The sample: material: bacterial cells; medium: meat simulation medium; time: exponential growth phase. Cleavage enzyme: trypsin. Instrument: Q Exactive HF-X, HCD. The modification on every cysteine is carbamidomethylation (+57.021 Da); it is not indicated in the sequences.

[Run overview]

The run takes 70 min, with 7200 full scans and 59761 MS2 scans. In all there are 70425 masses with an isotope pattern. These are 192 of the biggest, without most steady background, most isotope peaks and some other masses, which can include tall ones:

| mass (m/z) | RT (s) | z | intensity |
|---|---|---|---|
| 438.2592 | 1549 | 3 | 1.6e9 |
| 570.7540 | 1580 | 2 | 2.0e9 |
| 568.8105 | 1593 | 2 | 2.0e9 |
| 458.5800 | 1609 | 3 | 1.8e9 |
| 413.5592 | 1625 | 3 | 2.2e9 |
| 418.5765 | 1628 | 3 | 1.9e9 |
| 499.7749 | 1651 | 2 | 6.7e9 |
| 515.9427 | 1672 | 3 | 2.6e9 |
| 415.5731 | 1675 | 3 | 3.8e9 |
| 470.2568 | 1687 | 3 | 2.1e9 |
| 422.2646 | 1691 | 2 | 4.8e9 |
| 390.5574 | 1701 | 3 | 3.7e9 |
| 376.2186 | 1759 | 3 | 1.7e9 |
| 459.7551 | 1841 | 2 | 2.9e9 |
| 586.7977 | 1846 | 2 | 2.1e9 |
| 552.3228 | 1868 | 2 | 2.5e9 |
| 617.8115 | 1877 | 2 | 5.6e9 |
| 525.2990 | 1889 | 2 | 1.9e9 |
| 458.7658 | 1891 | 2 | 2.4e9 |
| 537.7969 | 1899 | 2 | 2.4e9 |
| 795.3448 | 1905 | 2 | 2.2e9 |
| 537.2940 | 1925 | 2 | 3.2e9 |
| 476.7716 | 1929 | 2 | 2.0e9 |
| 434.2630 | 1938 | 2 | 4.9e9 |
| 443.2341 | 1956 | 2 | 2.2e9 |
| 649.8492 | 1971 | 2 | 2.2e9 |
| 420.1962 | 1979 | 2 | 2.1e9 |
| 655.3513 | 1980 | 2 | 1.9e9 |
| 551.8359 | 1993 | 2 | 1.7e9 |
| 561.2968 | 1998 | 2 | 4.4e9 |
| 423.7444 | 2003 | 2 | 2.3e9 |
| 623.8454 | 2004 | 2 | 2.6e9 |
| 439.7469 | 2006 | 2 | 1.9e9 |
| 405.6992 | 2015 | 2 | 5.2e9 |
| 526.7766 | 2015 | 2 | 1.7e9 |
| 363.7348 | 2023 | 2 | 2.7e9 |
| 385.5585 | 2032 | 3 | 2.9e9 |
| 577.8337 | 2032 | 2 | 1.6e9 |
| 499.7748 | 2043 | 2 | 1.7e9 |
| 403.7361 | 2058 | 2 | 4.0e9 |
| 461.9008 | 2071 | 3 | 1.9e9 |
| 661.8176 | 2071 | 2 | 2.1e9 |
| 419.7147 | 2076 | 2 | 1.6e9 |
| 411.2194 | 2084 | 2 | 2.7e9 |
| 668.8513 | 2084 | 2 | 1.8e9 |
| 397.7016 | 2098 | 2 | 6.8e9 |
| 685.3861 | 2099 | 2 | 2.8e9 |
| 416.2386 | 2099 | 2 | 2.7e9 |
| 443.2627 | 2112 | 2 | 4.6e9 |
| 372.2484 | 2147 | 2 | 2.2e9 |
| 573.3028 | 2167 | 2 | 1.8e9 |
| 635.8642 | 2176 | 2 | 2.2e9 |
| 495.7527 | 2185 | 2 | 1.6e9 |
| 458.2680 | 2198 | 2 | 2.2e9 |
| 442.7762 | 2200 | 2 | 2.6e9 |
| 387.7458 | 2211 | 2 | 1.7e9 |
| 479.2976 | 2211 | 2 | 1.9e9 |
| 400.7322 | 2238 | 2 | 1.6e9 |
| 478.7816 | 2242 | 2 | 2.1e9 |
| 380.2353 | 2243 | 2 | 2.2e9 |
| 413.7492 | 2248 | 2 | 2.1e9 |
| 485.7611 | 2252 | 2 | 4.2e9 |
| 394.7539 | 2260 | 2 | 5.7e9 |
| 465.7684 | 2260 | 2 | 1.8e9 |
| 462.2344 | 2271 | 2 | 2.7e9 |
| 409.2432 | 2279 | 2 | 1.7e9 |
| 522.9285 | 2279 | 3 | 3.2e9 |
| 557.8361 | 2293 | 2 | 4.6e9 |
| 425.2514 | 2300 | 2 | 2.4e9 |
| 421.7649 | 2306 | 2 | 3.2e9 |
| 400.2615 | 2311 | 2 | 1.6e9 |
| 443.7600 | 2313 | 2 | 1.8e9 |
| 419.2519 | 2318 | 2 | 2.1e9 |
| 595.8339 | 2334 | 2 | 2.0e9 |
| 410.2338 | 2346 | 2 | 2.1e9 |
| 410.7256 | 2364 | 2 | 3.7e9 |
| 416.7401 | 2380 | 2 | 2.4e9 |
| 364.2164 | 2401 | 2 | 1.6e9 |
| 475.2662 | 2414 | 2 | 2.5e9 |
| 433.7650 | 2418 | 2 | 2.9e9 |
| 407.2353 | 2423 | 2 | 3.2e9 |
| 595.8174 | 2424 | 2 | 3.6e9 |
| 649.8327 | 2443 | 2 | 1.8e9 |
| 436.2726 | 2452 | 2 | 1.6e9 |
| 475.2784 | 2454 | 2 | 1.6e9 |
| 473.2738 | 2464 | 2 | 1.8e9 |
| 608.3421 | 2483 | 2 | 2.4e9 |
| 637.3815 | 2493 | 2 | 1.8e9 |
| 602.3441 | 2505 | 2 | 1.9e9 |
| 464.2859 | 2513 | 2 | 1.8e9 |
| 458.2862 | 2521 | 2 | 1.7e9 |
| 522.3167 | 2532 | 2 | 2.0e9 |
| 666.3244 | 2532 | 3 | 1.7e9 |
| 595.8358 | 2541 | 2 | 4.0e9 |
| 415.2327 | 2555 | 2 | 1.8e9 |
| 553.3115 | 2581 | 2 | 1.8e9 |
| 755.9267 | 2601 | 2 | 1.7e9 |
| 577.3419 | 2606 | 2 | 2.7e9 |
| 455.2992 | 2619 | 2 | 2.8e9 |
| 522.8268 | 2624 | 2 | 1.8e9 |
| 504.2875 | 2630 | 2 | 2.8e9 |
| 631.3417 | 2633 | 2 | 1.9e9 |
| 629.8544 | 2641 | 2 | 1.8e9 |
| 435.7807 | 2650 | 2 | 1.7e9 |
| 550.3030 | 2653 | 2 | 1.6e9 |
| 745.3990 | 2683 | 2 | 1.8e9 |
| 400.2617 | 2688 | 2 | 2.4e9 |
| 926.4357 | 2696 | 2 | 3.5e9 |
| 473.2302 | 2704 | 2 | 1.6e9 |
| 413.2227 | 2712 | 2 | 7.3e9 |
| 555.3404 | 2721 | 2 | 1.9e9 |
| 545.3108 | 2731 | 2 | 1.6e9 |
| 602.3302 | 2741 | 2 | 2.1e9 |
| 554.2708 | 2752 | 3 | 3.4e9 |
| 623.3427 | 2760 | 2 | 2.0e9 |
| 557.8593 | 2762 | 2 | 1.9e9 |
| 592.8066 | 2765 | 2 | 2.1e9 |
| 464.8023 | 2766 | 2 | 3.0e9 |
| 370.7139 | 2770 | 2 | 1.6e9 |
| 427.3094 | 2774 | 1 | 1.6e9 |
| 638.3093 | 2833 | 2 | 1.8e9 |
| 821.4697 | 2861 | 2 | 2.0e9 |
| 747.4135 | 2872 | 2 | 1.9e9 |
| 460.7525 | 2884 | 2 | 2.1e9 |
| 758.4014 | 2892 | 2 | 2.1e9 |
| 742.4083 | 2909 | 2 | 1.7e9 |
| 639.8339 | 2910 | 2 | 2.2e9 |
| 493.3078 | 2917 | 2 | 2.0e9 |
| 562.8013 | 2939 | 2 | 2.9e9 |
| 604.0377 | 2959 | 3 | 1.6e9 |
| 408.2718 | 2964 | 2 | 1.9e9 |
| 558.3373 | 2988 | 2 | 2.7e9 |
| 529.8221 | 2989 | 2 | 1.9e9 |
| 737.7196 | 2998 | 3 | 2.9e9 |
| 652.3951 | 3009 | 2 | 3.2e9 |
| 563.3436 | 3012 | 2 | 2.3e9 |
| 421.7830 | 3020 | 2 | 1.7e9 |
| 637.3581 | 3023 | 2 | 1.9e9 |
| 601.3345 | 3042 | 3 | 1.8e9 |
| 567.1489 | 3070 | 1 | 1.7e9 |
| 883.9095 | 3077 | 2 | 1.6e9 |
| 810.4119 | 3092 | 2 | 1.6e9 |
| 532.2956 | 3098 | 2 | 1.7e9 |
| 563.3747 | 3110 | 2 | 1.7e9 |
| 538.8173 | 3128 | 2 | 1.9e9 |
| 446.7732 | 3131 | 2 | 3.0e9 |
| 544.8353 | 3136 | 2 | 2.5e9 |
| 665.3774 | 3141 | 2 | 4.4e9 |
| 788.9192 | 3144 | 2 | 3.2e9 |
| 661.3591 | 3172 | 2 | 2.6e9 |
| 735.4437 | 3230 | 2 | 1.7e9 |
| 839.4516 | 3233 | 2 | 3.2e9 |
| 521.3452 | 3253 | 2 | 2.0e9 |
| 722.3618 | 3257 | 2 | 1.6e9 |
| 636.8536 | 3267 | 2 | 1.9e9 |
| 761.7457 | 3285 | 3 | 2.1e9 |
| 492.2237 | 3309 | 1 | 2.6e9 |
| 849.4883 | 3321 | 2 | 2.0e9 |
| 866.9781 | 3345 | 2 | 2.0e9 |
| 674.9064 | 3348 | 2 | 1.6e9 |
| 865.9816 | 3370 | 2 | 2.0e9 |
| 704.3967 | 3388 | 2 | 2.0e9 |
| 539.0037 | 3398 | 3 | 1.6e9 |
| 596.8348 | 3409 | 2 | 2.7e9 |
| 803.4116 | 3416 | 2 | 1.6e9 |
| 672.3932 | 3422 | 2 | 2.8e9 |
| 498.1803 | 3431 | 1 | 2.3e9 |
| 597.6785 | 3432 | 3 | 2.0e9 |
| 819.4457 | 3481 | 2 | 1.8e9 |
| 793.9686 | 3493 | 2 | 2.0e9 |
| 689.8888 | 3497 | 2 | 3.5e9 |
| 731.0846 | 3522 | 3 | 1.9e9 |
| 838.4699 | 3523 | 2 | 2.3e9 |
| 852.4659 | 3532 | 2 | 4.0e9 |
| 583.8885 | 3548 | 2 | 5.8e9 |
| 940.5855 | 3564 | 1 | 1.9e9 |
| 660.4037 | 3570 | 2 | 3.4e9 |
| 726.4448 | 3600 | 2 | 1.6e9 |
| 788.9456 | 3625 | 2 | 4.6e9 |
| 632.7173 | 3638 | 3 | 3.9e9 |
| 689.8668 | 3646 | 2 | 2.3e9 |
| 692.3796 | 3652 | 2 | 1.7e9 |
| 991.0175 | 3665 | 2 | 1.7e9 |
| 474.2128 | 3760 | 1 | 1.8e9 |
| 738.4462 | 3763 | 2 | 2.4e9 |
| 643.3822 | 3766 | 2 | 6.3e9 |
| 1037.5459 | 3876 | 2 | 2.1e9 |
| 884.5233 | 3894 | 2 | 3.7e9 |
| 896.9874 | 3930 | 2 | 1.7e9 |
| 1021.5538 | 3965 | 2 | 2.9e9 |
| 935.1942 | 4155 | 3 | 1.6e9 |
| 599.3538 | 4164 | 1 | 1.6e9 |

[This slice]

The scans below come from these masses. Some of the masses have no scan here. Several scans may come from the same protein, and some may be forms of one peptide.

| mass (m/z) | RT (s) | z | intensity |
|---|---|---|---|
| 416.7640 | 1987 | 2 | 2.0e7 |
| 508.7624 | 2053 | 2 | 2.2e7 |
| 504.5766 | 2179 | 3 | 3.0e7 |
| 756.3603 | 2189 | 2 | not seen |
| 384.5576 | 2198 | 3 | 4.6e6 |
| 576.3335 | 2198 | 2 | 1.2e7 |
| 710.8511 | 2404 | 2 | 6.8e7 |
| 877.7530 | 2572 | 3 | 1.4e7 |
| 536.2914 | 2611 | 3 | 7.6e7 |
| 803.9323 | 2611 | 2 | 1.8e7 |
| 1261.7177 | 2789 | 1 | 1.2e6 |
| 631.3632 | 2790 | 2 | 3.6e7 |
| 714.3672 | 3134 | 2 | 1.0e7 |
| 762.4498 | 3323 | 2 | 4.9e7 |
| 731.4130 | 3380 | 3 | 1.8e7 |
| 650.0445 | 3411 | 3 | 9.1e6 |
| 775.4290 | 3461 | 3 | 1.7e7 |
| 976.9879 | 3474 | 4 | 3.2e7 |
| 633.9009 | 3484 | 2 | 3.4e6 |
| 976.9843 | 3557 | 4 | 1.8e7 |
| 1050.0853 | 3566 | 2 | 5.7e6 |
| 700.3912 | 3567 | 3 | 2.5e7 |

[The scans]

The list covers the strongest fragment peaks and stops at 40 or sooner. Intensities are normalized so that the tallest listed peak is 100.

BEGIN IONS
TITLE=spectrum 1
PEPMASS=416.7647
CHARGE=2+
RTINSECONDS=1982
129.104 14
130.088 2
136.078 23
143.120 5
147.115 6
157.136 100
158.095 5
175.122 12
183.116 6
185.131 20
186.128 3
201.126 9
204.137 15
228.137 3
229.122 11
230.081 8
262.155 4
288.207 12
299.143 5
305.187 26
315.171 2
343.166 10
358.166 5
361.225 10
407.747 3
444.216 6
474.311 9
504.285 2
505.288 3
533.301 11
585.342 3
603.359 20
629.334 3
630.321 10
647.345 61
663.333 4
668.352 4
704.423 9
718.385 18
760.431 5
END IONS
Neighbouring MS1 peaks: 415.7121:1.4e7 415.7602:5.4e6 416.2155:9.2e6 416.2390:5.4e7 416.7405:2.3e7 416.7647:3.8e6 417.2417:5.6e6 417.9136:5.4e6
Interpreted peaks: 158.095: y1-NH3, 175.122: y1, 288.207: y2, 407.747: prec-H2O++, 603.359: y5, 704.423: y6
Likeliest peptide: KTMIALR, fairly high
From: Formate--tetrahydrofolate ligase (fhs, A0A1D2KV15)

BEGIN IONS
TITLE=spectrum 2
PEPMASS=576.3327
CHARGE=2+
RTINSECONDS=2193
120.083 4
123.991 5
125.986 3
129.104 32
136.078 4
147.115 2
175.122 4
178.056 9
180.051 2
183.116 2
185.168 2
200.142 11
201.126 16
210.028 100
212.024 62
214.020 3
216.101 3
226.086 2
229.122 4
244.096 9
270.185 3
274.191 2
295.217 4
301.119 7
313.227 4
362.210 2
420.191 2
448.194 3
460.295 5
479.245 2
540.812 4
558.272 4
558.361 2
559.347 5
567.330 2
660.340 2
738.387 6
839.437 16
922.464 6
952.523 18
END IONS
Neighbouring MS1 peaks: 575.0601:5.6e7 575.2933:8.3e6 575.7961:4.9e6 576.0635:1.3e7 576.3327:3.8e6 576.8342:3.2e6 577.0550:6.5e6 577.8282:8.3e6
Interpreted peaks: 136.078: Imm-Y, 175.122: y1, 183.116: b2-NH3, 200.142: b2, 295.217: b3-H2O, 313.227: b3, 460.295: y4, 540.812: y9++, 567.330: prec-H2O++, 738.387: y6, 839.437: y7, 952.523: y8
Likeliest peptide: AKLTYDALTR, high
From: Formate--tetrahydrofolate ligase (fhs, A0A1D2KV15)

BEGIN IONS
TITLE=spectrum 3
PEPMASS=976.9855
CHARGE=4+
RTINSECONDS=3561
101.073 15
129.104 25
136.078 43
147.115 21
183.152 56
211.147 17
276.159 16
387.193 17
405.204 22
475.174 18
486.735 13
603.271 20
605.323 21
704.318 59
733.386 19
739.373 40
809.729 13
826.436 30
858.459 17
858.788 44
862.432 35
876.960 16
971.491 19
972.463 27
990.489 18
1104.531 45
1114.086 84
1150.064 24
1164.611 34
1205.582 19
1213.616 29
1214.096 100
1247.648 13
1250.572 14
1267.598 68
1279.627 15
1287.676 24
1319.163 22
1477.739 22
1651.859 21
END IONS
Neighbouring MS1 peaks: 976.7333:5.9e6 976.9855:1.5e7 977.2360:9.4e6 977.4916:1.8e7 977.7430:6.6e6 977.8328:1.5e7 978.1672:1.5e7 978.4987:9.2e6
Interpreted peaks: 101.073: Imm-Q, 129.104: y1-H2O, 136.078: Imm-Y, 147.115: y1, 183.152: internal-PI-CO, 211.147: internal-PI, 276.159: y2, 387.193: y3-H2O, 405.204: y3, 605.323: y5, 733.386: y6, 809.729: b24+++, 862.432: y7, 990.489: y8, 1150.064: b23++, 1205.582: b24-NH3++, 1214.096: b24++, 1250.572: y10-H2O, 1319.163: b26++
Likeliest peptide: GGN(+0.98)GGLDLADKVVNAIDEHTGTYQPIYDQEQSIEEK, low / GGNGGLDLADKVVN(+0.98)AIDEHTGTYQPIYDQEQSIEEK, very low
From: Formate--tetrahydrofolate ligase (fhs, A0A1D2KV15) (or a close relative), if the peptide is right

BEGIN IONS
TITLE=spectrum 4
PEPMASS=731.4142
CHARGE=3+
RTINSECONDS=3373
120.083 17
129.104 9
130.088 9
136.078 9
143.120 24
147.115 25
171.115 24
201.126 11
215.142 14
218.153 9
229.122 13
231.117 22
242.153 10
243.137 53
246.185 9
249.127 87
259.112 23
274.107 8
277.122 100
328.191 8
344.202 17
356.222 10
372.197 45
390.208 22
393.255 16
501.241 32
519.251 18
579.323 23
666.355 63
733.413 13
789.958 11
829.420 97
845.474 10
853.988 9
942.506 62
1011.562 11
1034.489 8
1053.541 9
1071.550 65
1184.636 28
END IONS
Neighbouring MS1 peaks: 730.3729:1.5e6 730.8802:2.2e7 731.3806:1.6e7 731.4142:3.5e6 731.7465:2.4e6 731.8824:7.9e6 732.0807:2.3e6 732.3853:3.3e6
Interpreted peaks: 129.104: y1-H2O, 130.088: y1-NH3, 143.120: a2, 147.115: y1, 171.115: b2, 201.126: y2-NH3, 218.153: y2, 733.413: y14++, 789.958: y15++, 845.474: y16-NH3++, 853.988: y16++, 1011.562: y19++
Likeliest peptide: VASDIQIAQEAHLDSILAVAK, fairly high
From: Formate--tetrahydrofolate ligase (fhs, A0A1D2KV15)
Probable second peptide in the scan: EFIELYSGEFVK, 2+, precursor 730.88. Ions: 246.185: y2, 277.122: b2, 390.208: b3, 393.255: y3, 519.251: b4, 579.323: y5, 666.355: y6, 829.420: y7, 942.506: y8, 1071.550: y9, 1184.636: y10

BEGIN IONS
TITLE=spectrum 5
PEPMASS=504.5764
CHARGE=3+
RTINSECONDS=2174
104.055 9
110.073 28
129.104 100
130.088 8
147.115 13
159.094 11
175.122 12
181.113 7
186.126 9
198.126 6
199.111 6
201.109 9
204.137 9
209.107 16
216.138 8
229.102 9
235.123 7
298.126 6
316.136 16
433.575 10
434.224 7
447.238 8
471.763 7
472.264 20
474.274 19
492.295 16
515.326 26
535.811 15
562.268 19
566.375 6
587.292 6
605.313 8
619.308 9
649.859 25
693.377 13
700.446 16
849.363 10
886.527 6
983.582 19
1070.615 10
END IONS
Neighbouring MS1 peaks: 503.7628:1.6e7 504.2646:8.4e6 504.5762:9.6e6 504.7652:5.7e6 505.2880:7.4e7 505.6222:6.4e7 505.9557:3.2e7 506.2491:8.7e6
Interpreted peaks: 104.055: Imm-M, 110.073: Imm-H, 175.122: y1, 235.123: b2, 447.238: y4, 562.268: y5, 605.313: b6
Likeliest peptide: HPAALDMDVDNTGR, fairly high
From: Formate--tetrahydrofolate ligase (fhs, A0A1D2KV15)
Probable second peptide in the scan: LKVPAGVDDGQQMR, 3+, precursor 505.27. Ions: 434.224: y3, 566.375: b6, 619.308: y5, 849.363: y7

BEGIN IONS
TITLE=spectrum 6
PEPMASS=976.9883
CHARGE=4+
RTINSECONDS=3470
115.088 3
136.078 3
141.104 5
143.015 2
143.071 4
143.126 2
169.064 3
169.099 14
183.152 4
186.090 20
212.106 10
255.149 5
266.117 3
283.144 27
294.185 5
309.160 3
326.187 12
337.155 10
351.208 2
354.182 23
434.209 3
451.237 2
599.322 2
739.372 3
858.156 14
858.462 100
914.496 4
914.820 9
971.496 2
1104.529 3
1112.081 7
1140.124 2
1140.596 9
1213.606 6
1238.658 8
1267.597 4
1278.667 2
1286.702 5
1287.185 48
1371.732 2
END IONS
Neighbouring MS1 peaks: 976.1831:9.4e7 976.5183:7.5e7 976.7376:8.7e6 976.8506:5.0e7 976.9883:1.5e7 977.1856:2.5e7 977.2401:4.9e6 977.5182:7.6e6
Interpreted peaks: 136.078: Imm-Y, 739.372: y12++, 1104.529: y9, 1213.606: b24++, 1267.597: y10
Likeliest peptide: GGNGGLDLADKVVNAIDEHTGTYQPIYNQEQSIEEK isolated at M+2, very low / GGN(+0.98)GGLDLADKVVNAIDEHTGTYQPIYNQEQSIEEK isolated at M+1, very low
From: Formate--tetrahydrofolate ligase (fhs, A0A1D2KV15), if the peptide is right

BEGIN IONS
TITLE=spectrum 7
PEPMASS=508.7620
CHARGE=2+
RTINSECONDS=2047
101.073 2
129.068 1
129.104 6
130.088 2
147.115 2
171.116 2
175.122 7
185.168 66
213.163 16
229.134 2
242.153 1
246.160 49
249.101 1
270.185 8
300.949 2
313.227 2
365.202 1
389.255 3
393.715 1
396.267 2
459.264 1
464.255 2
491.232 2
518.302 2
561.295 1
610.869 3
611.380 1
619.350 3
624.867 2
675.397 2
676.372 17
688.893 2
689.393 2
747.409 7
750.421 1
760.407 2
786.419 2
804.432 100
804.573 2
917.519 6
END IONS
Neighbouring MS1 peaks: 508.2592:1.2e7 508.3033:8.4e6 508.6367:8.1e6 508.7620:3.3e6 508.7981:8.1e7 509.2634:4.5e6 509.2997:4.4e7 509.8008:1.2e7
Interpreted peaks: 130.088: y1-NH3, 147.115: y1, 561.295: y5
Likeliest peptide: GGNGGLDLADK, low
From: Formate--tetrahydrofolate ligase (fhs, A0A1D2KV15), if the peptide is right

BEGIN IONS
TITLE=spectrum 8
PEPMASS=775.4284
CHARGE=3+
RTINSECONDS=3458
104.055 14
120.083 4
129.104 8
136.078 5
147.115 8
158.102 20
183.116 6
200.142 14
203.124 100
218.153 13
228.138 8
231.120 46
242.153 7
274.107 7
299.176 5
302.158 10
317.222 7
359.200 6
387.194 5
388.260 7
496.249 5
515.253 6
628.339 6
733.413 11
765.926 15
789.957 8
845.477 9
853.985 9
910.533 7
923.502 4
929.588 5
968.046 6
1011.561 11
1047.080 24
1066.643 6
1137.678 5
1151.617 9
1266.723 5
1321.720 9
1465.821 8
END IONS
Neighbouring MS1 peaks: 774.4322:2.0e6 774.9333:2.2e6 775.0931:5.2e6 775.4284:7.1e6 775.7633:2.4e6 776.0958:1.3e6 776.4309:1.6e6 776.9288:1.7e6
Interpreted peaks: 104.055: Imm-M, 129.104: y1-H2O, 147.115: y1, 200.142: y2-H2O, 203.124: a2, 218.153: y2, 231.120: b2, 242.153: internal-IQ, 274.107: internal-ASD, 302.158: b3, 317.222: y3, 387.194: internal-ASDI, 388.260: y4, 733.413: y14++, 789.957: y15++, 845.477: y16-NH3++, 853.985: y16++, 910.533: y17++, 929.588: y9, 968.046: y18++, 1011.561: y19++, 1047.080: y20++, 1066.643: y10, 1137.678: y11, 1266.723: y12, 1465.821: y14
Likeliest peptide: MVASDIQIAQEAHLDSILAVAK isolated at M+1, high
From: Formate--tetrahydrofolate ligase (fhs, A0A1D2KV15)

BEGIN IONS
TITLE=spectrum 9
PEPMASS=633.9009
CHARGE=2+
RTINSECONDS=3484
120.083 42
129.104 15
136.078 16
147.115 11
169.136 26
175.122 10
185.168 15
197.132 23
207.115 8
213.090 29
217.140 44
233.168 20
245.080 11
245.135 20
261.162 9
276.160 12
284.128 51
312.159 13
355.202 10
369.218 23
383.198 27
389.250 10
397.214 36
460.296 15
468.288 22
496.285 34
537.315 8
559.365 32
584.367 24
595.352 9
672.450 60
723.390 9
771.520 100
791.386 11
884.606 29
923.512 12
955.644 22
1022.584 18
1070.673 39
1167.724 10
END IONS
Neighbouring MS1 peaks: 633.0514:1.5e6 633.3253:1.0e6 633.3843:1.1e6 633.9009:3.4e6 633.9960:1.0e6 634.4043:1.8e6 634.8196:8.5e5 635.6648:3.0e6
Interpreted peaks: 169.136: a2, 175.122: y1, 197.132: b2, 213.090: internal-PD, 284.128: internal-PDA, 312.159: b3, 355.202: a4, 383.198: b4, 397.214: internal-PDAI, 460.296: y4, 468.288: a5, 496.285: b5, 559.365: y5, 584.367: y11++, 595.352: b6, 672.450: y6, 771.520: y7, 884.606: y8, 955.644: y9, 1070.673: y10, 1167.724: y11
Likeliest peptide: VPDAIVIVATIR, high
From: Formate--tetrahydrofolate ligase (fhs, A0A1D2KV15)
Probable second peptide in the scan: MIVTVWGLGYK, 2+, precursor 633.86. Ions: 147.115: y1, 245.135: b2, 537.315: y5, 723.390: y6, 923.512: y8, 1022.584: y9

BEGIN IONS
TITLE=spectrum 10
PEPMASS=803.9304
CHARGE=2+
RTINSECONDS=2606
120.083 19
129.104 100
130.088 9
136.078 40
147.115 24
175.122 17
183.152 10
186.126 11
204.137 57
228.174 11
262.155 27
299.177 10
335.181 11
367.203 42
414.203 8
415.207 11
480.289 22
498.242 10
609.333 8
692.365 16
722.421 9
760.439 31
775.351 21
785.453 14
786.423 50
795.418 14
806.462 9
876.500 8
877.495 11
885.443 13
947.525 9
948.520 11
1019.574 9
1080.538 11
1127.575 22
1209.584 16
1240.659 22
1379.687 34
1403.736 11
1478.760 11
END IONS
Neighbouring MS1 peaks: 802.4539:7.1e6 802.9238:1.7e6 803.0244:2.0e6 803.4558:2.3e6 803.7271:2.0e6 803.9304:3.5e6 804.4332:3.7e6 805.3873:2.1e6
Interpreted peaks: 129.104: y1-H2O, 130.088: y1-NH3, 136.078: Imm-Y, 147.115: y1, 186.126: y2-H2O, 204.137: y2, 228.174: b2, 367.203: y3, 480.289: y4, 609.333: y5, 722.421: y6, 795.418: prec-NH3++, 885.443: b8, 1080.538: y9, 1127.575: b10, 1209.584: y10, 1240.659: b11, 1379.687: y12, 1403.736: b12, 1478.760: y13
Likeliest peptide: KVGLEENDLELYGK, high
From: Formate--tetrahydrofolate ligase (fhs, A0A1D2KV15)

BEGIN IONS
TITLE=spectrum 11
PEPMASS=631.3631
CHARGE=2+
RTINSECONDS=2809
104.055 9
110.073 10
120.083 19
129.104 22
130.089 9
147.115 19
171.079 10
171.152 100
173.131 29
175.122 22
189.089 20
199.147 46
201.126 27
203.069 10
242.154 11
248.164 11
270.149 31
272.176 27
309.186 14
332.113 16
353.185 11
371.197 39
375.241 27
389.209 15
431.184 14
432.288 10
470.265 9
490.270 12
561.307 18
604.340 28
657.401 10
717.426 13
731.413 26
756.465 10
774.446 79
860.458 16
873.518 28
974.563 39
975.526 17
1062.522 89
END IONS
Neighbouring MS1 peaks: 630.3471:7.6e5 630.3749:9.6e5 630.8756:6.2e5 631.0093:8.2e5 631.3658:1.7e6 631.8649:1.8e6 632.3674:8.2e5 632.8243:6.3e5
Interpreted peaks: 129.104: y1-H2O, 130.089: y1-NH3, 147.115: y1, 171.079: b2-H2O, 189.089: b2, 248.164: y2, 270.149: b3-H2O, 371.197: b4-H2O, 389.209: b4, 432.288: y4, 470.265: b5-H2O, 604.340: y6, 717.426: y7, 774.446: y8, 873.518: y9, 974.563: y10
Likeliest peptide: STVTVGLGDALTK, high
From: Formate--tetrahydrofolate ligase (fhs, A0A1D2KV15)

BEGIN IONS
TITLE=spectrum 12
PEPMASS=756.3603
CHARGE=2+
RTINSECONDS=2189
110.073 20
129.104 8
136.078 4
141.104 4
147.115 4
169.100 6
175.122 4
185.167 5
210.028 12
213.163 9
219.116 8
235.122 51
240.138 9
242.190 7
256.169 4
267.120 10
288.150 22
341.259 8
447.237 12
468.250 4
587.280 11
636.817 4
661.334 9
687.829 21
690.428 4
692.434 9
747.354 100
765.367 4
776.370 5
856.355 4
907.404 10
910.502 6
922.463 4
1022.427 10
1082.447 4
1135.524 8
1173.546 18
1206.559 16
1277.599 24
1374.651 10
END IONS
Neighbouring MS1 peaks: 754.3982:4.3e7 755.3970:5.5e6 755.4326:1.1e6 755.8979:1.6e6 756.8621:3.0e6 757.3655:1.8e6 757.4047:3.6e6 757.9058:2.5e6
The same neutral mass as scan 5, in a different charge state and at about the same time. The peaks in common include that scan's b2, y1 and y4.
Interpreted peaks: 110.073: Imm-H, 141.104: internal-PA-CO, 169.100: internal-PA, 175.122: y1, 235.122: b2, 240.138: internal-PAA, 256.169: internal-AAL, 288.150: b3-H2O, 447.237: y4, 468.250: internal-PAALD, 661.334: y6, 687.829: y13++, 747.354: prec-H2O++, 776.370: y7, 907.404: y8, 1022.427: y9, 1135.524: y10, 1206.559: y11, 1277.599: y12, 1374.651: y13
Likeliest peptide: HPAALDMDVDNTGR, high
From: Formate--tetrahydrofolate ligase (fhs, A0A1D2KV15)

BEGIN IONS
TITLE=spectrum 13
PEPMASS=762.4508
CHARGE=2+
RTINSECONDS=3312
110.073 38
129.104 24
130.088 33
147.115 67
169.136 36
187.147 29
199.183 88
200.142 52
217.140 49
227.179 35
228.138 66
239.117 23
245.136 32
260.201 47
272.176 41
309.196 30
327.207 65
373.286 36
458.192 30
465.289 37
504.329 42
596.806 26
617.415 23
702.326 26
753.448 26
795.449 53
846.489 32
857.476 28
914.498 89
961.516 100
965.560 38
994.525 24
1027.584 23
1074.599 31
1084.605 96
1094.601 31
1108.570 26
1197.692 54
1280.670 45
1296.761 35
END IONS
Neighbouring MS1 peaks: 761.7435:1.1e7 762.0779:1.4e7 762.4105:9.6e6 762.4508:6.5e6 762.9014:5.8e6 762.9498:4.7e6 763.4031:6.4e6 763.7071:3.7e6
Interpreted peaks: 200.142: a2, 228.138: b2, 272.176: y2, 309.196: b3-H2O, 327.207: b3, 753.448: prec-H2O++, 857.476: y8, 914.498: y9, 1027.584: y10, 1084.605: y11, 1197.692: y12, 1296.761: y13
Likeliest peptide: QVVIGLGGPFQGVPR, high
From: Formate--tetrahydrofolate ligase (fhs, A0A1D2KV15)
Probable second peptide in the scan: IITHPNFNGNTLDNDIMLIK, 3+, precursor 761.74. Ions: 147.115: y1, 227.179: b2, 260.201: y2, 373.286: y3, 465.289: b4, 504.329: y4, 617.415: y5, 846.489: y7, 961.516: y8, 994.525: b9, 1074.599: y9, 1108.570: b10

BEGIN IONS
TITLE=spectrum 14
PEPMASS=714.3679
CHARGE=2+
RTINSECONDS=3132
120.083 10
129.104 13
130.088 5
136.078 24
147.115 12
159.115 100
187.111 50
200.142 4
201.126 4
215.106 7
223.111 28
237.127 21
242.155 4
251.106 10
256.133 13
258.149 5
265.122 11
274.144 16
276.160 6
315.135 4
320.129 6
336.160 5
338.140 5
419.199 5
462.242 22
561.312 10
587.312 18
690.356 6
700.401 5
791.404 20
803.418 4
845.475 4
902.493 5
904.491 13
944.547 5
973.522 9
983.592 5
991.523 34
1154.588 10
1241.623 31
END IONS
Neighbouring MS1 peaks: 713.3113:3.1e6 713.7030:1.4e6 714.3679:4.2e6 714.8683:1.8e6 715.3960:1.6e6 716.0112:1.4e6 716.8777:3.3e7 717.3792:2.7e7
Interpreted peaks: 129.104: y1-H2O, 130.088: y1-NH3, 136.078: Imm-Y, 147.115: y1, 159.115: a2, 187.111: b2, 201.126: internal-SL, 223.111: internal-SY-CO, 251.106: internal-SY, 256.133: b3-H2O, 258.149: y2-H2O, 274.144: b3, 276.160: y2, 320.129: internal-SYS-H2O, 338.140: internal-SYS, 419.199: b4-H2O, 462.242: y3, 561.312: y4, 690.356: y5, 791.404: y6, 904.491: y7, 973.522: y8-H2O, 991.523: y8, 1154.588: y9, 1241.623: y10
Likeliest peptide: SVSYSLTEVWEK, high
From: Formate--tetrahydrofolate ligase (fhs, A0A1D2KV15)

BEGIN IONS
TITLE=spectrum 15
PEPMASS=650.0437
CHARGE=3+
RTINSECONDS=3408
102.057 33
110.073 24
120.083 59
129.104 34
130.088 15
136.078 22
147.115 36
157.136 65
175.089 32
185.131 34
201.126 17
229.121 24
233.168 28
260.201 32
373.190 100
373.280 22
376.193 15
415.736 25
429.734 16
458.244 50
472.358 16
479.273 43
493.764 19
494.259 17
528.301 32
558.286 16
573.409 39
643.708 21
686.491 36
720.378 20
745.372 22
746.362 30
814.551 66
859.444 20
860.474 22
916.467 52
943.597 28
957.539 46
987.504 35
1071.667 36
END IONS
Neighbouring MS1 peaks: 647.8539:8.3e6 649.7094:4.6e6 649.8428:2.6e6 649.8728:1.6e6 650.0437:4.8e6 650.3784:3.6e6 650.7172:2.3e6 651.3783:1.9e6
Interpreted peaks: 102.057: Imm-E, 110.073: Imm-H, 129.104: y1-H2O, 130.088: y1-NH3, 147.115: y1, 157.136: internal-AL-CO, 185.131: internal-AL, 201.126: internal-TV, 229.121: internal-DI, 260.201: y2, 373.190: b7-H2O++, 429.734: b8-H2O++, 458.244: b9-H2O++, 472.358: y4, 493.764: b10-H2O++, 558.286: b11-H2O++, 573.409: y5, 643.708: prec-H2O+++, 686.491: y6, 745.372: b7-H2O, 746.362: b7-NH3, 814.551: y8, 859.444: b8-NH3, 916.467: b9-NH3, 943.597: y9, 987.504: b10-NH3
Likeliest peptide: QPITAHDIGAEGALTVLLK isolated at M+1, fairly high
From: Formate--tetrahydrofolate ligase (fhs, A0A1D2KV15)

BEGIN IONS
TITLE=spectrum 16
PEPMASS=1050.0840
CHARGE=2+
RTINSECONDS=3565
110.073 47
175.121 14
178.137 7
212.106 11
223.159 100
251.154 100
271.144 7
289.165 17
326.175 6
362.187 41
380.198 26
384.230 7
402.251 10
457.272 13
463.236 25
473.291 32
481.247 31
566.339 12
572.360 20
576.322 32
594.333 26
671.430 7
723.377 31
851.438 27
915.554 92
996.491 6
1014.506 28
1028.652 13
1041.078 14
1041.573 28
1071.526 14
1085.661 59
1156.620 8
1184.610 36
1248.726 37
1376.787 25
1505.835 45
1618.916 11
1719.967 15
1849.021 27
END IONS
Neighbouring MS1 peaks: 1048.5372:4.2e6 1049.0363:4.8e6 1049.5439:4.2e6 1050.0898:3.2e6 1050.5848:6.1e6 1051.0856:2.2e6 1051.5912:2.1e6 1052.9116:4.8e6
Interpreted peaks: 110.073: Imm-H, 175.121: y1, 223.159: a2, 251.154: b2, 289.165: y2, 362.187: b3-H2O, 380.198: b3, 402.251: y3, 457.272: internal-IETI, 463.236: b4-H2O, 473.291: y4, 481.247: b4, 566.339: a5, 572.360: y5, 576.322: b5-H2O, 594.333: b5, 671.430: y6, 723.377: b6, 851.438: b7, 915.554: y8, 996.491: b8-H2O, 1014.506: b8, 1041.078: prec-H2O++, 1041.573: prec-NH3++, 1071.526: b9, 1085.661: y10, 1156.620: a10, 1184.610: b10, 1248.726: y11, 1376.787: y12, 1505.835: y13, 1618.916: y14, 1719.967: y15, 1849.021: y16
Likeliest peptide: HIETIEQYGLPFVVAINR, high
From: Formate--tetrahydrofolate ligase (fhs, A0A1D2KV15)

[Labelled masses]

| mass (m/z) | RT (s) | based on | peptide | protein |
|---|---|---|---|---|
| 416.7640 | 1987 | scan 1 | KTMIALR | fhs |
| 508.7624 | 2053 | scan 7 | GGNGGLDLADK (uncertain) | fhs, if the peptide is right |
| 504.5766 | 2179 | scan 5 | HPAALDMDVDNTGR | fhs |
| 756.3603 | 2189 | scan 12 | HPAALDMDVDNTGR | fhs |
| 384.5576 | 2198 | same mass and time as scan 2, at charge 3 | AKLTYDALTR | fhs |
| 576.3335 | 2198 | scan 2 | AKLTYDALTR | fhs |
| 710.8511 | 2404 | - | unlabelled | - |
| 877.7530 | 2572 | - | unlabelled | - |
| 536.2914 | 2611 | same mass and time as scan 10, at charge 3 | KVGLEENDLELYGK | fhs |
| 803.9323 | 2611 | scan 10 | KVGLEENDLELYGK | fhs |
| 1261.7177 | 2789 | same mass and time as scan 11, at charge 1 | STVTVGLGDALTK | fhs |
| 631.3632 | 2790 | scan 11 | STVTVGLGDALTK | fhs |
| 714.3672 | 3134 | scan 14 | SVSYSLTEVWEK | fhs |
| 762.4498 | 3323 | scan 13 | QVVIGLGGPFQGVPR | fhs |
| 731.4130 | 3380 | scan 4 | VASDIQIAQEAHLDSILAVAK | fhs |
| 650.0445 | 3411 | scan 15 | QPITAHDIGAEGALTVLLK isolated at M+1 | fhs |
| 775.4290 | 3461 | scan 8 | MVASDIQIAQEAHLDSILAVAK isolated at M+1 | fhs |
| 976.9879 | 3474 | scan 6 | GGNGGLDLADKVVNAIDEHTGTYQPIYNQEQSIEEK isolated at M+2 (only a guess) | fhs, if the peptide is right |
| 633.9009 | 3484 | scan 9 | VPDAIVIVATIR | fhs |
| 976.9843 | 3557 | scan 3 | GGN(+0.98)GGLDLADKVVNAIDEHTGTYQPIYDQEQSIEEK (uncertain) | fhs (or a close relative), if the peptide is right |
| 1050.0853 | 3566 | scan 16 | HIETIEQYGLPFVVAINR | fhs |
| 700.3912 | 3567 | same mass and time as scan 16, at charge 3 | HIETIEQYGLPFVVAINR | fhs |

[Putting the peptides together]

- Scans 1, 2, 4, 5, 8, 9, 10, 11, 12, 13, 14, 15 and 16: 12 peptides of Formate--tetrahydrofolate ligase (fhs, A0A1D2KV15). These scans cover residues 1-36, 39-48, 74-86, 90-96, 178-192, 233-251, 323-334, 365-382, 402-413 and 540-553 of its 558 residues. Scans 3, 6 and 7 may belong here too.